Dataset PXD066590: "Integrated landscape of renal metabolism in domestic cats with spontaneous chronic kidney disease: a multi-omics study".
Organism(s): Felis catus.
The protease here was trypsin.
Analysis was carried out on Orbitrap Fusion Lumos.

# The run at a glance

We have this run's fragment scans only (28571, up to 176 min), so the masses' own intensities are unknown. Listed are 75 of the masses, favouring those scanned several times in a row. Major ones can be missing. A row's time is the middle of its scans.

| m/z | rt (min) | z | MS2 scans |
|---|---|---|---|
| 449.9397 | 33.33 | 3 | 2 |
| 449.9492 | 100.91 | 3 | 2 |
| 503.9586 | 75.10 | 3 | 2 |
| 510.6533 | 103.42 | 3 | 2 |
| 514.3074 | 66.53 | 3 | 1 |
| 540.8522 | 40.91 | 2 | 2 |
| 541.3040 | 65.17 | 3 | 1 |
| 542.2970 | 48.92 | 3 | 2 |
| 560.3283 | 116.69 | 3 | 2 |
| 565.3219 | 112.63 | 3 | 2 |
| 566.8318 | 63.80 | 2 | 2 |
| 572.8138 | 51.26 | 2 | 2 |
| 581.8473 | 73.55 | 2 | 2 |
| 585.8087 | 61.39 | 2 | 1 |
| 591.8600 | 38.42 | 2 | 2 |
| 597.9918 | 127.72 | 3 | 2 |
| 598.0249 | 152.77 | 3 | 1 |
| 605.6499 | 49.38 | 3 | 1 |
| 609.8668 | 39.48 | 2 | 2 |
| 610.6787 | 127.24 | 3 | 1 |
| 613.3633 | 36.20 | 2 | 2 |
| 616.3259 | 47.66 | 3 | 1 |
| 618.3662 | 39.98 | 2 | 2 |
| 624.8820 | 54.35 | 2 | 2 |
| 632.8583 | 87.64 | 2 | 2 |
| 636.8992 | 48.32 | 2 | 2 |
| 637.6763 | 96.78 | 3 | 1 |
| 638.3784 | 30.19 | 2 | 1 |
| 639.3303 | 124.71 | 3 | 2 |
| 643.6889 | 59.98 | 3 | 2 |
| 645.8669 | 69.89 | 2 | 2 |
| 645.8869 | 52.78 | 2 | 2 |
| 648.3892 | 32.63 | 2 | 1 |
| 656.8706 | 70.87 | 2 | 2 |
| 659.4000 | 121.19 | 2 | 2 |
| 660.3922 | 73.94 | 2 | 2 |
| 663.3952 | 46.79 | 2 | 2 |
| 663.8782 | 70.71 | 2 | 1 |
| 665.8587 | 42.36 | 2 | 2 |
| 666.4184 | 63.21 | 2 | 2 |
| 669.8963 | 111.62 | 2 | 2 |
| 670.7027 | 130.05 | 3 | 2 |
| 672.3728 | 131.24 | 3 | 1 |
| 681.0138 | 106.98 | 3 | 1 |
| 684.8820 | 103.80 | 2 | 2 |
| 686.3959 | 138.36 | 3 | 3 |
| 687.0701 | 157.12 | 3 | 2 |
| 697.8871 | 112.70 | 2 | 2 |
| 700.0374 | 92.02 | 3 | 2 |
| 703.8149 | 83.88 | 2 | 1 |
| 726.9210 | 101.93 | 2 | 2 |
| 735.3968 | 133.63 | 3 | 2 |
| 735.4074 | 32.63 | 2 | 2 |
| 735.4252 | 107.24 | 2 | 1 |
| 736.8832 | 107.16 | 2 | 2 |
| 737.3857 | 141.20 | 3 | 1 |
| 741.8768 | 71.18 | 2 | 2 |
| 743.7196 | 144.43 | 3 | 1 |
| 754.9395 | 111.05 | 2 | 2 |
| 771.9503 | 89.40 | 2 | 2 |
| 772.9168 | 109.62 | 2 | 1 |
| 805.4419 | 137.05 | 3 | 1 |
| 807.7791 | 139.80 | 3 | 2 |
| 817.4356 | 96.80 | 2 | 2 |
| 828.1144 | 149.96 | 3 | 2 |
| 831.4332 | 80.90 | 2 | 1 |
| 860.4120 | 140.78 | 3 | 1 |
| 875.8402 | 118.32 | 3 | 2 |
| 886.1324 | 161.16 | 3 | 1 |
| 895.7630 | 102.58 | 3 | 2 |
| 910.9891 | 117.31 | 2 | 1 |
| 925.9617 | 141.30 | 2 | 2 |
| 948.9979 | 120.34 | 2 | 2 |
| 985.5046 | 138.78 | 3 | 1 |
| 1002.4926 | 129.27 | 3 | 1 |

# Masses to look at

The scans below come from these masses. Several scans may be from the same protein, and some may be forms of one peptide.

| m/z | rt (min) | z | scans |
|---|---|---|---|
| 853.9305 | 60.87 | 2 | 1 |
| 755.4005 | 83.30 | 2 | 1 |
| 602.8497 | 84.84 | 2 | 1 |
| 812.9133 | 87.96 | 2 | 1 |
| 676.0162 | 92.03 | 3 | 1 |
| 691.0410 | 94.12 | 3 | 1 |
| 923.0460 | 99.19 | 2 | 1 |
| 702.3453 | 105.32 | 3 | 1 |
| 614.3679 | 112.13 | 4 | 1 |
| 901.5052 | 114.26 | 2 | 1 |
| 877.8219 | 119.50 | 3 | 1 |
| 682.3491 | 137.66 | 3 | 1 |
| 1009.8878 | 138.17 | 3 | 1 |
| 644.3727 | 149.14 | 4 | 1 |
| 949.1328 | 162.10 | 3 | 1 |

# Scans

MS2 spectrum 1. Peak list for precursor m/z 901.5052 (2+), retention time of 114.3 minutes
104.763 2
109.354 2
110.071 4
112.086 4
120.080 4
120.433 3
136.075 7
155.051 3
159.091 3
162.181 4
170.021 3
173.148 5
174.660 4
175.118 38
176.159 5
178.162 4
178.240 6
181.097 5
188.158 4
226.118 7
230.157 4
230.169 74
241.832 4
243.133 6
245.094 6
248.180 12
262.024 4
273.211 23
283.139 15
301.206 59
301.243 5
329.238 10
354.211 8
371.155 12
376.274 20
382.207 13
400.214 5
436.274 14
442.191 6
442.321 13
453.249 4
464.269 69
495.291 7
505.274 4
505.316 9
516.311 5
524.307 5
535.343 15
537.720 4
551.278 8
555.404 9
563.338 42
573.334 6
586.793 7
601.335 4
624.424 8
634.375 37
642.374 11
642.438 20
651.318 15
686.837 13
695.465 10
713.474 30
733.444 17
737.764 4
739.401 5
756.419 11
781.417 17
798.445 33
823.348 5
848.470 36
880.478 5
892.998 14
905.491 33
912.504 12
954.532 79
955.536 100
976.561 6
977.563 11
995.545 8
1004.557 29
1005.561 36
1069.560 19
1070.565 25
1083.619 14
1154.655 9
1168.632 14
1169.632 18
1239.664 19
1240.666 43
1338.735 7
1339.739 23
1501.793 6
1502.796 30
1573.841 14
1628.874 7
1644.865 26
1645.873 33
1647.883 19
Assignments:
m/z 175.12: y1
m/z 516.31: y4
m/z 573.33: y5
m/z 798.45: y7
m/z 954.53: y9
m/z 1069.56: y10
m/z 1168.63: y11
m/z 1239.66: y12
m/z 1338.74: y13
m/z 1501.79: y14
m/z 301.21: b1
m/z 464.27: b2
m/z 563.34: b3
m/z 634.38: b4
m/z 733.44: b5
m/z 848.47: b6
m/z 905.49: b7
m/z 1004.56: b8
m/z 400.21: y3-17
m/z 781.42: y7-17
m/z 880.48: y8-17
m/z 273.21: a1
m/z 436.27: a2
m/z 535.34: a3
m/z 976.56: a8
m/z 226.12: int(PQ)
m/z 243.13: int(LE)
m/z 283.14: int(PQG)
m/z 382.21: int(GVPQ)
m/z 495.29: int(PQGVL)
m/z 112.09: imm R-17
m/z 136.08: imm Y
m/z 230.17: whole tag
m/z 1005.56: b8 13C
m/z 1070.57: y10 13C
m/z 1169.63: y11 13C
Sequences that fit:
  [+229.1629]-AYVAVDGVPQGVLER 0.99
Protein: Beta-galactosidase (GLB1, O19015)

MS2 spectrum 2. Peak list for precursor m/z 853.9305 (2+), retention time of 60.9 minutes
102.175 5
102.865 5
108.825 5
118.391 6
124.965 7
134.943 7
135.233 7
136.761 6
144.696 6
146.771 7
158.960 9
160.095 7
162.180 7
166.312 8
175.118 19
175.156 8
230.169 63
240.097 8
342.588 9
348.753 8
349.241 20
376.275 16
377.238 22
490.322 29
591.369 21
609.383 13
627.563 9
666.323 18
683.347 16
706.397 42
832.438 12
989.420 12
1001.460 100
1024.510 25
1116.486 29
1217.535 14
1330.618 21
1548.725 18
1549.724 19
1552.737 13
Assignments:
m/z 175.12: y1
m/z 683.35: y6
m/z 1001.46: y10
m/z 1116.49: y11
m/z 1217.54: y12
m/z 1330.62: y13
m/z 377.24: b1
m/z 490.32: b2
m/z 591.37: b3
m/z 706.40: b4
m/z 1024.51: b8
m/z 666.32: y6-17
m/z 832.44: b6-18
m/z 349.24: a1
m/z 230.17: whole tag
Sequences that fit:
  [+229.1629]-FLTN[+0.9840]GSSSPPGQER 0.90
Protein: Myosin heavy chain 14 (MYH14, A0ABI8A7B1)

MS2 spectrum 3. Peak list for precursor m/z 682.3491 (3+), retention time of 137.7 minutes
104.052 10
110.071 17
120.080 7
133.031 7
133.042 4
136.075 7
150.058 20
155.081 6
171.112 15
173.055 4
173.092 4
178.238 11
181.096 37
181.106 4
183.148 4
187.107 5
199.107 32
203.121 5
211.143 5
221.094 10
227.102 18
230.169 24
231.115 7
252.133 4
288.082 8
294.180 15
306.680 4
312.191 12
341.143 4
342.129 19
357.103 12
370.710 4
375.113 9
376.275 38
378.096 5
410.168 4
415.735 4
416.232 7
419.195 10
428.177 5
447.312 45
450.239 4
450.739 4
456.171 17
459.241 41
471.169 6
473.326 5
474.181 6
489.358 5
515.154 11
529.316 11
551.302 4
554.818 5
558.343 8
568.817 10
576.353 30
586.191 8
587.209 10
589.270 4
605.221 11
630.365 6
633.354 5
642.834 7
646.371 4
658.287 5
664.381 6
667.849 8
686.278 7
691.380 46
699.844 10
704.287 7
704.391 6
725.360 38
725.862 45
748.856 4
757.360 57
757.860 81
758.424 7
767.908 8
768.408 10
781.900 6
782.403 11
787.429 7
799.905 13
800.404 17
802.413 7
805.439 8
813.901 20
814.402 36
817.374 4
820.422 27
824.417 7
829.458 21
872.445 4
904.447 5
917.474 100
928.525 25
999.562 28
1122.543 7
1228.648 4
Assignments:
m/z 376.28: y1
m/z 447.31: y2
m/z 576.35: y3
m/z 691.38: y4
m/z 820.42: y5
m/z 917.47: y6
m/z 459.24: y6(2+)
m/z 1228.65: y9
m/z 173.06: b2
m/z 288.08: b3
m/z 375.11: b4
m/z 474.18: b5
m/z 605.22: b6
m/z 704.29: b7
m/z 817.37: b8
m/z 558.34: y3-18
m/z 802.41: y5-18
m/z 450.24: y6-18(2+)
m/z 357.10: b4-18
m/z 456.17: b5-18
m/z 587.21: b6-18
m/z 686.28: b7-18
m/z 294.18: int(LPT-18)
m/z 312.19: int(LPT)
m/z 342.13: int(PED)
m/z 471.17: int(PEDE)
m/z 104.05: imm M
m/z 230.17: whole tag
m/z 450.74: y6-18(2+) 13C
Sequences that fit:
  DGDSVMVLPTIPEDEAK[+229.1629] 0.99
Protein: Peroxiredoxin-6 (PRDX6, A0ABI7WE97)

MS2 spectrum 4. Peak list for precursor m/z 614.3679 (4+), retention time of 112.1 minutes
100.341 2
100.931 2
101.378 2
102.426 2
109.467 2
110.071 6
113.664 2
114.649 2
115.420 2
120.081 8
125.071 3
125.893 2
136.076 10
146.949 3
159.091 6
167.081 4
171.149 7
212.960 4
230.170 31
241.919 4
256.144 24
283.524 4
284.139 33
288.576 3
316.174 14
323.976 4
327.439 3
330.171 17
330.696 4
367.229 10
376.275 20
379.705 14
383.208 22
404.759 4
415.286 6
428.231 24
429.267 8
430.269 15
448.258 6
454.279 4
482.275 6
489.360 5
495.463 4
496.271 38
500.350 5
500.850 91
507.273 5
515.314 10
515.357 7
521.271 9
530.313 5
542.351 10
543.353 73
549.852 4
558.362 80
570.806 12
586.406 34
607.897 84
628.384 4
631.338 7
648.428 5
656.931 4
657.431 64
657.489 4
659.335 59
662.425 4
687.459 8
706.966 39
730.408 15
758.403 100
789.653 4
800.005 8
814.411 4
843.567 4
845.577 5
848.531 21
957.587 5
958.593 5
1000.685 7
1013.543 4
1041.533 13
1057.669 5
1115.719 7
Assignments:
m/z 376.28: y1
m/z 489.36: y2
m/z 586.41: y3
m/z 1000.69: y5
m/z 500.85: y5(2+)
m/z 1115.72: y6
m/z 558.36: y6(2+)
m/z 607.90: y7(2+)
m/z 657.43: y8(2+)
m/z 706.97: y9(2+)
m/z 800.01: y10(2+)
m/z 848.53: y11(2+)
m/z 367.23: b1
m/z 496.27: b2
m/z 659.34: b3
m/z 330.17: b3(2+)
m/z 758.40: b4
m/z 379.71: b4(2+)
m/z 428.23: b5(2+)
m/z 1041.53: b6
m/z 521.27: b6(2+)
m/z 570.81: b7(2+)
m/z 549.85: y6-17(2+)
m/z 631.34: a3
m/z 730.41: a4
m/z 1013.54: a6
m/z 256.14: int(PW-28)
m/z 284.14: int(PW)
m/z 383.21: int(VPW)
m/z 415.29: int(GK[+229.1629])
m/z 482.28: int(VPWV)
m/z 530.31: int(N[+0.9840]GK[+229.1629])
m/z 110.07: imm H
m/z 136.08: imm Y
m/z 159.09: imm W
m/z 230.17: whole tag
Sequences that fit:
  [+229.1629]-HEYVPWVVVN[+0.9840]GK[+229.1629]PLK[+229.1629] isolated at M+1 0.90
Protein: Gamma-interferon-inducible lysosomal thiol reductase (IFI30, A0ABI8AEH2)

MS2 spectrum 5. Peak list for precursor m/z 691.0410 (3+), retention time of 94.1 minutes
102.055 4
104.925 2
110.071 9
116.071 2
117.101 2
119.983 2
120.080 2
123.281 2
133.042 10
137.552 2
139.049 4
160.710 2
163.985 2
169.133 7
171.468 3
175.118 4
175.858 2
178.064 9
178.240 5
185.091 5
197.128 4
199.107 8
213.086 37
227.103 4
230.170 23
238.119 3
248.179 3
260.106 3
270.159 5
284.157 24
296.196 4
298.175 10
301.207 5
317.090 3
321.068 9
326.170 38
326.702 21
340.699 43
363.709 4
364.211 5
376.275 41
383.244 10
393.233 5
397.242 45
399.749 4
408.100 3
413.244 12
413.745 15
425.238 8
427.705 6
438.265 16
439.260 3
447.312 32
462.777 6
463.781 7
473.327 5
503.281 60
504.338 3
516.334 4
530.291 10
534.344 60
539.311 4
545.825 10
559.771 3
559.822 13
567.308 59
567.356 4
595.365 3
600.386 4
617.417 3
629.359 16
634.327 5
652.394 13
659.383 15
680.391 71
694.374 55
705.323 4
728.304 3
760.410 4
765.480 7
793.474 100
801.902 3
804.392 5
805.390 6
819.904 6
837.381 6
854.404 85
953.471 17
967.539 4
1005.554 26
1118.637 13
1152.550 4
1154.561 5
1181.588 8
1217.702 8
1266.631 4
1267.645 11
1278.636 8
Assignments:
m/z 376.28: y1
m/z 447.31: y2
m/z 534.34: y3
m/z 694.37: y4
m/z 854.40: y5
m/z 427.71: y5(2+)
m/z 953.47: y6
m/z 1181.59: y8
m/z 1278.64: y9
m/z 301.21: b1
m/z 438.27: b2
m/z 567.31: b3
m/z 284.16: b3(2+)
m/z 680.39: b4
m/z 340.70: b4(2+)
m/z 793.47: b5
m/z 397.24: b5(2+)
m/z 1005.55: b7
m/z 503.28: b7(2+)
m/z 1118.64: b8
m/z 559.82: b8(2+)
m/z 1217.70: b9
m/z 516.33: y3-18
m/z 837.38: y5-17
m/z 539.31: a3
m/z 652.39: a4
m/z 765.48: a5
m/z 185.09: int(PD-28)
m/z 213.09: int(PD)
m/z 260.11: int(VC[+57.0215])
m/z 321.07: int(C[+57.0215]C[+57.0215])
m/z 326.17: int(LPD)
m/z 408.10: int(C[+57.0215]C[+57.0215]S)
m/z 425.24: int(PDLV)
m/z 102.06: imm E
m/z 110.07: imm H
m/z 133.04: imm C(cam)
m/z 230.17: whole tag
Sequences that fit:
  [+229.1629]-AHEILPDLVC[+57.0215]C[+57.0215]SAK[+229.1629] 0.99
Protein: T-complex protein 1 subunit theta (CCT8, A0ABI7Y1X6)

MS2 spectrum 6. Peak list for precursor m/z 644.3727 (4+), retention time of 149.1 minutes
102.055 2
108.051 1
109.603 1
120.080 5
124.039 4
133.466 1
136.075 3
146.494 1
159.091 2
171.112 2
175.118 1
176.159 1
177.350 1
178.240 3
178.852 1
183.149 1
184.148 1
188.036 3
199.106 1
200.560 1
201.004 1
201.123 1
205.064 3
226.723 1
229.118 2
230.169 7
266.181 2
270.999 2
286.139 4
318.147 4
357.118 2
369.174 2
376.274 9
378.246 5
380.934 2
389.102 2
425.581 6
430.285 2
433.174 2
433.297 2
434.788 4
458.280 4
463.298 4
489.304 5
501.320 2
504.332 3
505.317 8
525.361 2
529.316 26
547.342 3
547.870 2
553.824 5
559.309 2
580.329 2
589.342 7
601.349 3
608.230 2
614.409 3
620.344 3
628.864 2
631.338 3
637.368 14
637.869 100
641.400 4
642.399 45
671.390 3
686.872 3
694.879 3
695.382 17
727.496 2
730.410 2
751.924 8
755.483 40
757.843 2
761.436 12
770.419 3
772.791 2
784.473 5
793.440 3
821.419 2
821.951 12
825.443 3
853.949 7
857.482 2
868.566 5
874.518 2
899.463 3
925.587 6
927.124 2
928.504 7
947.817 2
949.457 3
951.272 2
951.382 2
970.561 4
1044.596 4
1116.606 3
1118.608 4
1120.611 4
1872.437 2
Assignments:
m/z 376.27: y1
m/z 505.32: y2
m/z 620.34: y3
m/z 489.30: y4(2+)
m/z 553.82: y5(2+)
m/z 589.34: y6(2+)
m/z 637.87: y7(2+)
m/z 425.58: y7(3+)
m/z 695.38: y8(2+)
m/z 751.92: y9(2+)
m/z 825.44: y10(2+)
m/z 853.95: y11(2+)
m/z 458.28: b2
m/z 529.32: b3
m/z 642.40: b4
m/z 755.48: b5
m/z 868.57: b6
m/z 925.59: b7
m/z 628.86: y7-18(2+)
m/z 686.87: y8-17(2+)
m/z 793.44: y10-64(2+)
m/z 821.95: y11-64(2+)
m/z 430.29: a2
m/z 501.32: a3
m/z 614.41: a4
m/z 171.11: int(LG)
m/z 201.12: int(LD-28)
m/z 205.06: int(GM[+15.9949])
m/z 229.12: int(LD)
m/z 318.15: int(LGM[+15.9949])
m/z 433.17: int(GM[+15.9949]LD)
m/z 770.42: int(PAEK[+229.1629]D)
m/z 899.46: int(PAEK[+229.1629]DE)
m/z 102.06: imm E
m/z 230.17: whole tag
Sequences that fit:
  [+229.1629]-DLAILLGM[+15.9949]LDPAEK[+229.1629]DEK[+229.1629] 0.99
Protein: Peroxiredoxin-6 (PRDX6, A0ABI7WE97)
Another precursor seems to contribute: [+229.1629]-AVFVDLEPTVIDEVR [z=3] - y1 175.12, b3 547.34, y5 631.34, y6 730.41, b5 761.44, b6 874.52, y8 928.50

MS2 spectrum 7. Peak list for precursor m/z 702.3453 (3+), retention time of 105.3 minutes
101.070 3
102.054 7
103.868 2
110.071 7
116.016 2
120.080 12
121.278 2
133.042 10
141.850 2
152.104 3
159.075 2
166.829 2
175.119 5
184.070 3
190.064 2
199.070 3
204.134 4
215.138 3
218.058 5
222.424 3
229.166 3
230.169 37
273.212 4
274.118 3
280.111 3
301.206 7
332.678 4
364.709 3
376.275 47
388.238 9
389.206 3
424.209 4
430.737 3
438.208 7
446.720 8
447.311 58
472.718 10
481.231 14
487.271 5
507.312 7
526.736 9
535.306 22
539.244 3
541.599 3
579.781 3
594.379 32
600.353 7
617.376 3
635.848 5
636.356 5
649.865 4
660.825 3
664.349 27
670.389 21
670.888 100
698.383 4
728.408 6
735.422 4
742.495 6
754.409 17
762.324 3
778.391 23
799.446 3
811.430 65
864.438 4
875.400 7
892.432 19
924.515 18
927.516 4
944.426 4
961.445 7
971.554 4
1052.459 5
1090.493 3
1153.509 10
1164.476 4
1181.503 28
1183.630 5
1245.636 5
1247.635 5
Assignments: nothing assigned
Sequences that fit: unassigned

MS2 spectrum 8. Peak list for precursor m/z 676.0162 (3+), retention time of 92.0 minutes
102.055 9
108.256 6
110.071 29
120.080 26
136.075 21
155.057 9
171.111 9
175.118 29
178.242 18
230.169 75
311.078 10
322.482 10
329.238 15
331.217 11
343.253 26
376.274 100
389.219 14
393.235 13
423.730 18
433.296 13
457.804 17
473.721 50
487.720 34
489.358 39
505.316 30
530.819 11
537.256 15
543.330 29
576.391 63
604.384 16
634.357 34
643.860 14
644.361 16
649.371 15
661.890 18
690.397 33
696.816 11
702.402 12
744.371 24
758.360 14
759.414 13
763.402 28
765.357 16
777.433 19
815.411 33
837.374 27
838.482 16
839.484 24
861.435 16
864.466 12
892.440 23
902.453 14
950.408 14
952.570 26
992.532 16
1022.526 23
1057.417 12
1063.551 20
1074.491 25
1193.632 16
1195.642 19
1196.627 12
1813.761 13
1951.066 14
Assignments:
m/z 376.27: y1
m/z 505.32: y2
m/z 634.36: y3
m/z 763.40: y4
m/z 892.44: y5
m/z 343.25: b1
m/z 543.33: b3
m/z 690.40: b4
m/z 777.43: b5
m/z 864.47: b6
m/z 992.53: b7
m/z 1063.55: b8
m/z 759.41: b5-18
m/z 102.06: imm E
m/z 120.08: imm F
m/z 230.17: whole tag
Sequences that fit:
  [+229.1629]-LAEFSSQAAEEEEK[+229.1629] 0.99
Protein: Myosin heavy chain 14 (MYH14, A0ABI8A7B1)

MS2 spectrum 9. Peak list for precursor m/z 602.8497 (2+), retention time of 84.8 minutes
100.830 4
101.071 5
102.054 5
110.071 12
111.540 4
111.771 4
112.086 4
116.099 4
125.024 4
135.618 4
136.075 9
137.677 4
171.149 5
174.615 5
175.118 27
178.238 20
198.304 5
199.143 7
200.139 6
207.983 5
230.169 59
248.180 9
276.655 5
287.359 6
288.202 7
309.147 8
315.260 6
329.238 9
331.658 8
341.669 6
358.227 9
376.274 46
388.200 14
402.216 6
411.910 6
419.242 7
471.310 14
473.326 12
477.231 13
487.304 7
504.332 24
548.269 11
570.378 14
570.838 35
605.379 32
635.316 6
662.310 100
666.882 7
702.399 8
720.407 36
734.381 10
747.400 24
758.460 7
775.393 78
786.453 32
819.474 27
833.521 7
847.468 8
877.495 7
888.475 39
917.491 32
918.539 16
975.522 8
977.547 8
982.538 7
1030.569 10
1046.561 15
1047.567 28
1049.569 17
Assignments:
m/z 175.12: y1
m/z 288.20: y2
m/z 419.24: y3
m/z 635.32: y5
m/z 734.38: y6
m/z 847.47: y7
m/z 358.23: b1
m/z 471.31: b2
m/z 570.38: b3
m/z 786.45: b5
m/z 917.49: b6
m/z 1030.57: b7
m/z 402.22: y3-17
m/z 758.46: a5
m/z 101.07: imm Q
m/z 102.05: imm E
m/z 112.09: imm R-17
m/z 230.17: whole tag
Sequences that fit:
  [+229.1629]-QIVSEMLR 0.99
Protein: AP-2 complex subunit alpha (AP2A1, A0ABI7ZEH1)

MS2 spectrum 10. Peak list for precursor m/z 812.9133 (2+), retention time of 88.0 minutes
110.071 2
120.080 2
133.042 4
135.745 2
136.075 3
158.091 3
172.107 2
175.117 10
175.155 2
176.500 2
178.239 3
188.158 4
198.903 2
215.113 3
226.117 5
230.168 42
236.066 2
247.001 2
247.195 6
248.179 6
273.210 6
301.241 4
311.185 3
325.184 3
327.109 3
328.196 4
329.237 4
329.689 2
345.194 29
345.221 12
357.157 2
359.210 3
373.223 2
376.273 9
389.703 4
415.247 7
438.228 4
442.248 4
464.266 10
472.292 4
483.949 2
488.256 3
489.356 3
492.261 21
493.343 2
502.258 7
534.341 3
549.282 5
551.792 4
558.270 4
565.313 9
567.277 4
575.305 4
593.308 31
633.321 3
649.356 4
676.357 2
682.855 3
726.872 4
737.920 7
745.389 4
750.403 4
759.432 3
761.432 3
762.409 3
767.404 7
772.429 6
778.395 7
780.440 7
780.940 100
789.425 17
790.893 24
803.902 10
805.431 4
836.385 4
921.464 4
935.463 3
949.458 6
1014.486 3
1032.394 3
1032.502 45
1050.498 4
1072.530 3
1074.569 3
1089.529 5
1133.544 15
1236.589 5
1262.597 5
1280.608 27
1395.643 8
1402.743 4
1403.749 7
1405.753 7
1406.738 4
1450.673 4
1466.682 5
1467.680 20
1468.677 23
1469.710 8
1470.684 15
Assignments:
m/z 175.12: y1
m/z 345.22: y3
m/z 575.31: y5
m/z 676.36: y6
m/z 836.39: y7
m/z 935.46: y8
m/z 1032.50: y9
m/z 1133.54: y10
m/z 567.28: y10(2+)
m/z 345.19: b1
m/z 492.26: b2
m/z 593.31: b3
m/z 789.43: b5
m/z 949.46: b6
m/z 1050.50: b7
m/z 158.09: y1-17
m/z 215.11: y2-17
m/z 328.20: y3-17
m/z 1014.49: y9-18
m/z 558.27: y10-18(2+)
m/z 464.27: a2
m/z 565.31: a3
m/z 761.43: a5
m/z 921.46: a6
m/z 803.90: prec-18(2+)
m/z 357.16: int(PVC[+57.0215])
m/z 120.08: imm F
m/z 133.04: imm C(cam)
m/z 230.17: whole tag
Sequences that fit:
  [+229.1629]-DFTPVC[+57.0215]TTELGR 0.99
Protein: Peroxiredoxin-6 (PRDX6, A0ABI7WE97)

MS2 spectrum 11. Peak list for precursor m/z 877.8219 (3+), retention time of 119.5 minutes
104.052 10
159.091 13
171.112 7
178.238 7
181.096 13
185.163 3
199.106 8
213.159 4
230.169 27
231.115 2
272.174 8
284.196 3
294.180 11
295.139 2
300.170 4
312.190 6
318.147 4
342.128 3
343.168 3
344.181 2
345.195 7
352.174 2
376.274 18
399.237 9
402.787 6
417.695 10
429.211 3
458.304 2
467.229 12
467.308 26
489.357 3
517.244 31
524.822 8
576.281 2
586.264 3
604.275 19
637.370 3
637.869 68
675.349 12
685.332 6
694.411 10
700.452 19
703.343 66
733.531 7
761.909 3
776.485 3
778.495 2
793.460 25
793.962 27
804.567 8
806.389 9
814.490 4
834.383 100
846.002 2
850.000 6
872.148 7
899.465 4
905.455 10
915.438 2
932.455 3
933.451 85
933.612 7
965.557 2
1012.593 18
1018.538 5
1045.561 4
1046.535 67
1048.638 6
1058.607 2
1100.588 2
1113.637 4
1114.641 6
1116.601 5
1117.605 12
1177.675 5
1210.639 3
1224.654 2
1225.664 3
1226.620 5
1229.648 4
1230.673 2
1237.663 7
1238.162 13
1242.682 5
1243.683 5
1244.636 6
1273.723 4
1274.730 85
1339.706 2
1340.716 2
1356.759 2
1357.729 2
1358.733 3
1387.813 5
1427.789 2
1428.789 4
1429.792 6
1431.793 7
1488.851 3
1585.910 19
Assignments:
m/z 376.27: y1
m/z 733.53: y2
m/z 804.57: y3
m/z 402.79: y3(2+)
m/z 933.61: y4
m/z 467.31: y4(2+)
m/z 1048.64: y5
m/z 524.82: y5(2+)
m/z 1177.68: y6
m/z 1274.73: y7
m/z 637.87: y7(2+)
m/z 1387.81: y8
m/z 694.41: y8(2+)
m/z 1488.85: y9
m/z 1585.91: y10
m/z 793.46: y10(2+)
m/z 850.00: y11(2+)
m/z 345.20: b1
m/z 517.24: b3
m/z 604.28: b4
m/z 703.34: b5
m/z 834.38: b6
m/z 933.45: b7
m/z 1046.54: b8
m/z 1244.64: b10
m/z 1357.73: b11
m/z 458.30: y4-18(2+)
m/z 586.26: b4-18
m/z 685.33: b5-18
m/z 915.44: b7-18
m/z 1226.62: b10-18
m/z 1339.71: b11-18
m/z 576.28: a4
m/z 675.35: a5
m/z 806.39: a6
m/z 905.46: a7
m/z 1018.54: a8
m/z 872.15: prec-17(3+)
m/z 171.11: int(PT-28)
m/z 181.10: int(PT-18)
m/z 185.16: int(VL-28)
m/z 199.11: int(PT)
m/z 213.16: int(VL)
m/z 231.12: int(VM)
m/z 294.18: int(LPT-18)
m/z 312.19: int(LPT)
m/z 318.15: int(SVM)
m/z 342.13: int(PED)
m/z 899.47: int(PEDEAK[+229.1629])
m/z 104.05: imm M
m/z 230.17: whole tag
m/z 793.96: y10(2+) 13C
m/z 1340.72: b11-18 13C
m/z 1358.73: b11 13C
Sequences that fit:
  [+229.1629]-DGDSVMVLPTIPEDEAK[+229.1629]K[+229.1629] 0.99
Protein: Peroxiredoxin-6 (PRDX6, A0ABI7WE97)

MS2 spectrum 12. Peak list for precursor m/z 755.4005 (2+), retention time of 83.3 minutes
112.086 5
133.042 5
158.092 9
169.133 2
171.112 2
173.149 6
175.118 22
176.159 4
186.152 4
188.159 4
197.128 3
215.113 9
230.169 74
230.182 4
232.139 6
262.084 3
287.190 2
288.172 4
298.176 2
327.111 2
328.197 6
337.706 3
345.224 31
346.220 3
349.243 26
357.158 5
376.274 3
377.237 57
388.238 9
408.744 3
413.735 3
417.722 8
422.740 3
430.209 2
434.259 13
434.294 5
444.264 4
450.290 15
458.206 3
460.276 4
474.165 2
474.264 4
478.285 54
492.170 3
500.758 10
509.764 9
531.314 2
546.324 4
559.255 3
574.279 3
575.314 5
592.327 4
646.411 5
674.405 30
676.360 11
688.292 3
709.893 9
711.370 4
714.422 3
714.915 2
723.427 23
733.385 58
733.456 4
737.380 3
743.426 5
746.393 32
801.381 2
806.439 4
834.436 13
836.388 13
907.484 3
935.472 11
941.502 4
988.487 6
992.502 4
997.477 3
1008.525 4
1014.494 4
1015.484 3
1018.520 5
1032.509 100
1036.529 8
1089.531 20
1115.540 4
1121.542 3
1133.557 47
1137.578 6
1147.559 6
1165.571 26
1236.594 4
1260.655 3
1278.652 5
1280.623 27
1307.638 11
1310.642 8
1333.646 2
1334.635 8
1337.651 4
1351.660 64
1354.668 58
Relative to scan 10, the neutral mass is about 115.03 Da lighter. Recurring here: scan 10's y1, y3, y5, y6, y7, y9 and y10. Moved by the same mass: scan 10's b2 to 377.24 (b1 here), b3 to 478.29 (b2 here), b5 to 674.41 (b4 here), b6 to 834.44 (b5 here).
Assignments:
m/z 175.12: y1
m/z 232.14: y2
m/z 345.22: y3
m/z 474.26: y4
m/z 575.31: y5
m/z 676.36: y6
m/z 836.39: y7
m/z 1032.51: y9
m/z 1133.56: y10
m/z 377.24: b1
m/z 478.29: b2
m/z 674.41: b4
m/z 834.44: b5
m/z 1036.53: b7
m/z 1165.57: b8
m/z 1278.65: b9
m/z 158.09: y1-17
m/z 215.11: y2-17
m/z 328.20: y3-17
m/z 1014.49: y9-18
m/z 1015.48: y9-17
m/z 1115.54: y10-18
m/z 460.28: b2-18
m/z 1018.52: b7-18
m/z 1147.56: b8-18
m/z 1260.66: b9-18
m/z 349.24: a1
m/z 450.29: a2
m/z 646.41: a4
m/z 806.44: a5
m/z 1137.58: a8
m/z 746.39: prec-18(2+)
m/z 169.13: int(PV-28)
m/z 171.11: int(LG)
m/z 197.13: int(PV)
m/z 262.08: int(C[+57.0215]T)
m/z 298.18: int(TPV)
m/z 357.16: int(PVC[+57.0215])
m/z 458.21: int(TPVC[+57.0215])
m/z 492.17: int(C[+57.0215]TTE)
m/z 559.26: int(PVC[+57.0215]TT)
m/z 688.29: int(PVC[+57.0215]TTE)
m/z 112.09: imm R-17
m/z 133.04: imm C(cam)
m/z 230.17: whole tag
Sequences that fit:
  [+229.1629]-FTPVC[+57.0215]TTELGR 0.99
Protein: Peroxiredoxin-6 (PRDX6, A0ABI7WE97)

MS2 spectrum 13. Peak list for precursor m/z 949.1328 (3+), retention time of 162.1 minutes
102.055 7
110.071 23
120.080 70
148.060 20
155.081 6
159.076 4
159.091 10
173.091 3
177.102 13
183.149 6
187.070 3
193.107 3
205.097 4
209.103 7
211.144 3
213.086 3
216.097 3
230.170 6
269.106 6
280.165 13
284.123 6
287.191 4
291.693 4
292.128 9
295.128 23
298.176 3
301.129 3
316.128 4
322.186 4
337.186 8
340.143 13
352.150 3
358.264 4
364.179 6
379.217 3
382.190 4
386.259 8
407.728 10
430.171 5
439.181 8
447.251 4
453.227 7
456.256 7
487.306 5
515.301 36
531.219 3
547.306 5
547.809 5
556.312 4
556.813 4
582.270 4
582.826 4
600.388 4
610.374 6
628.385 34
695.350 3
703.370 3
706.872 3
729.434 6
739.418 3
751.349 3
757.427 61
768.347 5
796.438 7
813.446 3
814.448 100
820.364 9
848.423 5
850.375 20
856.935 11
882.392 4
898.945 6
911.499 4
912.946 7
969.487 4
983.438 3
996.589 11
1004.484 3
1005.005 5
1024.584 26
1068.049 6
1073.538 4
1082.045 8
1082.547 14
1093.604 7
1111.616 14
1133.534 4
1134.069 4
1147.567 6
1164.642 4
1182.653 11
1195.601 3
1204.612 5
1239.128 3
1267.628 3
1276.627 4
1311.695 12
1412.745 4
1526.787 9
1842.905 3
Assignments:
m/z 148.06: y1
m/z 295.13: y2
m/z 352.15: y3
m/z 439.18: y4
m/z 820.36: y7
m/z 1004.48: y9
m/z 1133.53: y10
m/z 287.19: b1
m/z 386.26: b2
m/z 515.30: b3
m/z 628.39: b4
m/z 757.43: b5
m/z 814.45: b6
m/z 911.50: b7
m/z 1024.58: b8
m/z 1111.62: b9
m/z 1182.65: b10
m/z 1311.70: b11
m/z 1412.75: b12
m/z 1526.79: b13
m/z 1082.05: b18(2+)
m/z 1147.57: b19(2+)
m/z 610.37: b4-18
m/z 739.42: b5-18
m/z 796.44: b6-18
m/z 1093.60: b9-18
m/z 1164.64: b10-18
m/z 1073.54: b18-17(2+)
m/z 1195.60: b20-17(2+)
m/z 1267.63: b22-17(2+)
m/z 358.26: a2
m/z 487.31: a3
m/z 600.39: a4
m/z 729.43: a5
m/z 996.59: a8
m/z 155.08: int(GP)
m/z 159.08: int(SA)
m/z 177.10: int(GF-28)
m/z 183.15: int(PL-28)
m/z 187.07: int(EG)
m/z 205.10: int(GF)
m/z 209.10: int(AH)
m/z 211.14: int(PL)
m/z 216.10: int(TN)
m/z 269.11: int(HM)
m/z 280.17: int(PLS-18)
m/z 284.12: int(EGP)
m/z 292.13: int(SGF)
m/z 298.18: int(PLS)
m/z 301.13: int(NW)
m/z 316.13: int(WE)
m/z 322.19: int(IAH)
m/z 340.14: int(AHM)
m/z 382.19: int(HMI)
m/z 430.17: int(NWE)
m/z 453.23: int(IAHM)
m/z 531.22: int(ETNW)
m/z 102.06: imm E
m/z 110.07: imm H
m/z 120.08: imm F
m/z 159.09: imm W
m/z 230.17: whole tag
m/z 1082.55: b18(2+) 13C
Sequences that fit:
  [+229.1629]-GVEIEGPLSAETNWEIAHMISGFE 0.99
Protein: Proteasome subunit beta (PSMB4, A0ABI7Z798)

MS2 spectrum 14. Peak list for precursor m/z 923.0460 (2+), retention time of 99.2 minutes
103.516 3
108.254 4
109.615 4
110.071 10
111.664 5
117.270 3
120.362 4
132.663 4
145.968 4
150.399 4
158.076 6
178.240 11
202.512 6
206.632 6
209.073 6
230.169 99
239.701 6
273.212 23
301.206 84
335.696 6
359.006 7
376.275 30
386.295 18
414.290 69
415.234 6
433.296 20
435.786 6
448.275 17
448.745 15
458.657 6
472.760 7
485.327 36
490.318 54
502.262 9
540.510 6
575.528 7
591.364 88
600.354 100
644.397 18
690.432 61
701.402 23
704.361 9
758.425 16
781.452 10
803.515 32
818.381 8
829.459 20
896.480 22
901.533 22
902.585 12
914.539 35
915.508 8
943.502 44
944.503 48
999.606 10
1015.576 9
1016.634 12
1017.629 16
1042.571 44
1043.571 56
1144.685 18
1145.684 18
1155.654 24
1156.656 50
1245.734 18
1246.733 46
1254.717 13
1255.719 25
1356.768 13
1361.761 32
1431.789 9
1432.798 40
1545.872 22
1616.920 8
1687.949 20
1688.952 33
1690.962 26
Assignments:
m/z 376.28: y1
m/z 433.30: y2
m/z 490.32: y3
m/z 591.36: y4
m/z 690.43: y5
m/z 803.52: y6
m/z 902.59: y7
m/z 1016.63: y8
m/z 1144.69: y10
m/z 1245.73: y11
m/z 1431.79: y13
m/z 301.21: b1
m/z 414.29: b2
m/z 485.33: b3
m/z 600.35: b4
m/z 701.40: b5
m/z 758.43: b6
m/z 829.46: b7
m/z 943.50: b8
m/z 1042.57: b9
m/z 1155.65: b10
m/z 1254.72: b11
m/z 999.61: y8-17
m/z 273.21: a1
m/z 386.30: a2
m/z 915.51: a8
m/z 914.54: prec-17(2+)
m/z 230.17: whole tag
m/z 944.50: b8 13C
m/z 1043.57: b9 13C
m/z 1145.68: y10 13C
Sequences that fit:
  [+229.1629]-AIADTGANVIVTGGK[+229.1629] 0.99
Protein: T-complex protein 1 subunit theta (CCT8, A0ABI7Y1X6)

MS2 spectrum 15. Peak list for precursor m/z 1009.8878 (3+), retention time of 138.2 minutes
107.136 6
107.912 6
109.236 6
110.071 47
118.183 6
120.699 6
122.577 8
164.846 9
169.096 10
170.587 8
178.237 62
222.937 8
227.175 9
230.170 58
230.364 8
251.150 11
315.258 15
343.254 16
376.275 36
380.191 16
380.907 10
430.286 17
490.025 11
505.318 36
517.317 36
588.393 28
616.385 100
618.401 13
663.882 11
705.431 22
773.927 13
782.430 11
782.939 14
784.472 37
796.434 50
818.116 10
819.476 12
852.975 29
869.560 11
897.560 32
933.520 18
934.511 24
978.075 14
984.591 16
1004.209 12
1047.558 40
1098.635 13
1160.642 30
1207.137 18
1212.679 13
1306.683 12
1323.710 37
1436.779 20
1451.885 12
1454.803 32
Assignments:
m/z 376.28: y1
m/z 505.32: y2
m/z 618.40: y3
m/z 705.43: y4
m/z 819.48: y5
m/z 933.52: y6
m/z 1047.56: y7
m/z 1160.64: y8
m/z 1323.71: y9
m/z 343.25: b1
m/z 430.29: b2
m/z 517.32: b3
m/z 616.39: b4
m/z 784.47: b6
m/z 897.56: b7
m/z 984.59: b8
m/z 1098.64: b9
m/z 1212.68: b10
m/z 1454.80: b12
m/z 796.43: b13(2+)
m/z 852.98: b14(2+)
m/z 934.51: b15(2+)
m/z 1306.68: y9-17
m/z 315.26: a1
m/z 588.39: a4
m/z 869.56: a7
m/z 1004.21: prec-17(3+)
m/z 169.10: int(PA)
m/z 251.15: int(HL)
m/z 380.19: int(LEH)
m/z 110.07: imm H
m/z 230.17: whole tag
Sequences that fit:
  [+229.1629]-ISSVPAISNNLEHLYLNNNSIEK[+229.1629] 0.99
Protein: LRRNT domain-containing protein (PRELP, A0ABI7XYS0)

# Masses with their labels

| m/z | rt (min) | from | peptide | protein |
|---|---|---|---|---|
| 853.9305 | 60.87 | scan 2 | [+229.1629]-FLTN[+0.9840]GSSSPPGQER | MYH14 |
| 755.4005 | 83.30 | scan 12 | [+229.1629]-FTPVC[+57.0215]TTELGR | PRDX6 |
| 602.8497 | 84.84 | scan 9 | [+229.1629]-QIVSEMLR | AP2A1 |
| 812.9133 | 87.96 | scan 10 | [+229.1629]-DFTPVC[+57.0215]TTELGR | PRDX6 |
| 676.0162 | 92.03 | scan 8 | [+229.1629]-LAEFSSQAAEEEEK[+229.1629] | MYH14 |
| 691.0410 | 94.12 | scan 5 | [+229.1629]-AHEILPDLVC[+57.0215]C[+57.0215]SAK[+229.1629] | CCT8 |
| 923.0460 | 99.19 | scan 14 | [+229.1629]-AIADTGANVIVTGGK[+229.1629] | CCT8 |
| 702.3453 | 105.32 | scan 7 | unknown | - |
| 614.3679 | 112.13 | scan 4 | [+229.1629]-HEYVPWVVVN[+0.9840]GK[+229.1629]PLK[+229.1629] isolated at M+1 | IFI30 |
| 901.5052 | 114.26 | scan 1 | [+229.1629]-AYVAVDGVPQGVLER | GLB1 |
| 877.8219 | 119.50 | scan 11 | [+229.1629]-DGDSVMVLPTIPEDEAK[+229.1629]K[+229.1629] | PRDX6 |
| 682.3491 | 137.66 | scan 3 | DGDSVMVLPTIPEDEAK[+229.1629] | PRDX6 |
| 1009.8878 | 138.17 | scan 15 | [+229.1629]-ISSVPAISNNLEHLYLNNNSIEK[+229.1629] | PRELP |
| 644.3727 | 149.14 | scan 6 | [+229.1629]-DLAILLGM[+15.9949]LDPAEK[+229.1629]DEK[+229.1629] | PRDX6 |
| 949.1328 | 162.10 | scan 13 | [+229.1629]-GVEIEGPLSAETNWEIAHMISGFE | PSMB4 |

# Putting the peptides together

- Scans 2 and 8: 2 peptides of Myosin heavy chain 14 (MYH14, A0ABI8A7B1). These scans cover residues 337-350 and 976-989 of its 1949 residues.
- Scans 3, 6, 10, 11 and 12: 5 peptides of Peroxiredoxin-6 (PRDX6, A0ABI7WE97). These scans cover residues 64-75, 131-147 and 205-222 of its 246 residues.
- Scans 5 and 14: 2 peptides of T-complex protein 1 subunit theta (CCT8, A0ABI7Y1X6). These scans cover residues 139-152 and 282-296 of its 575 residues.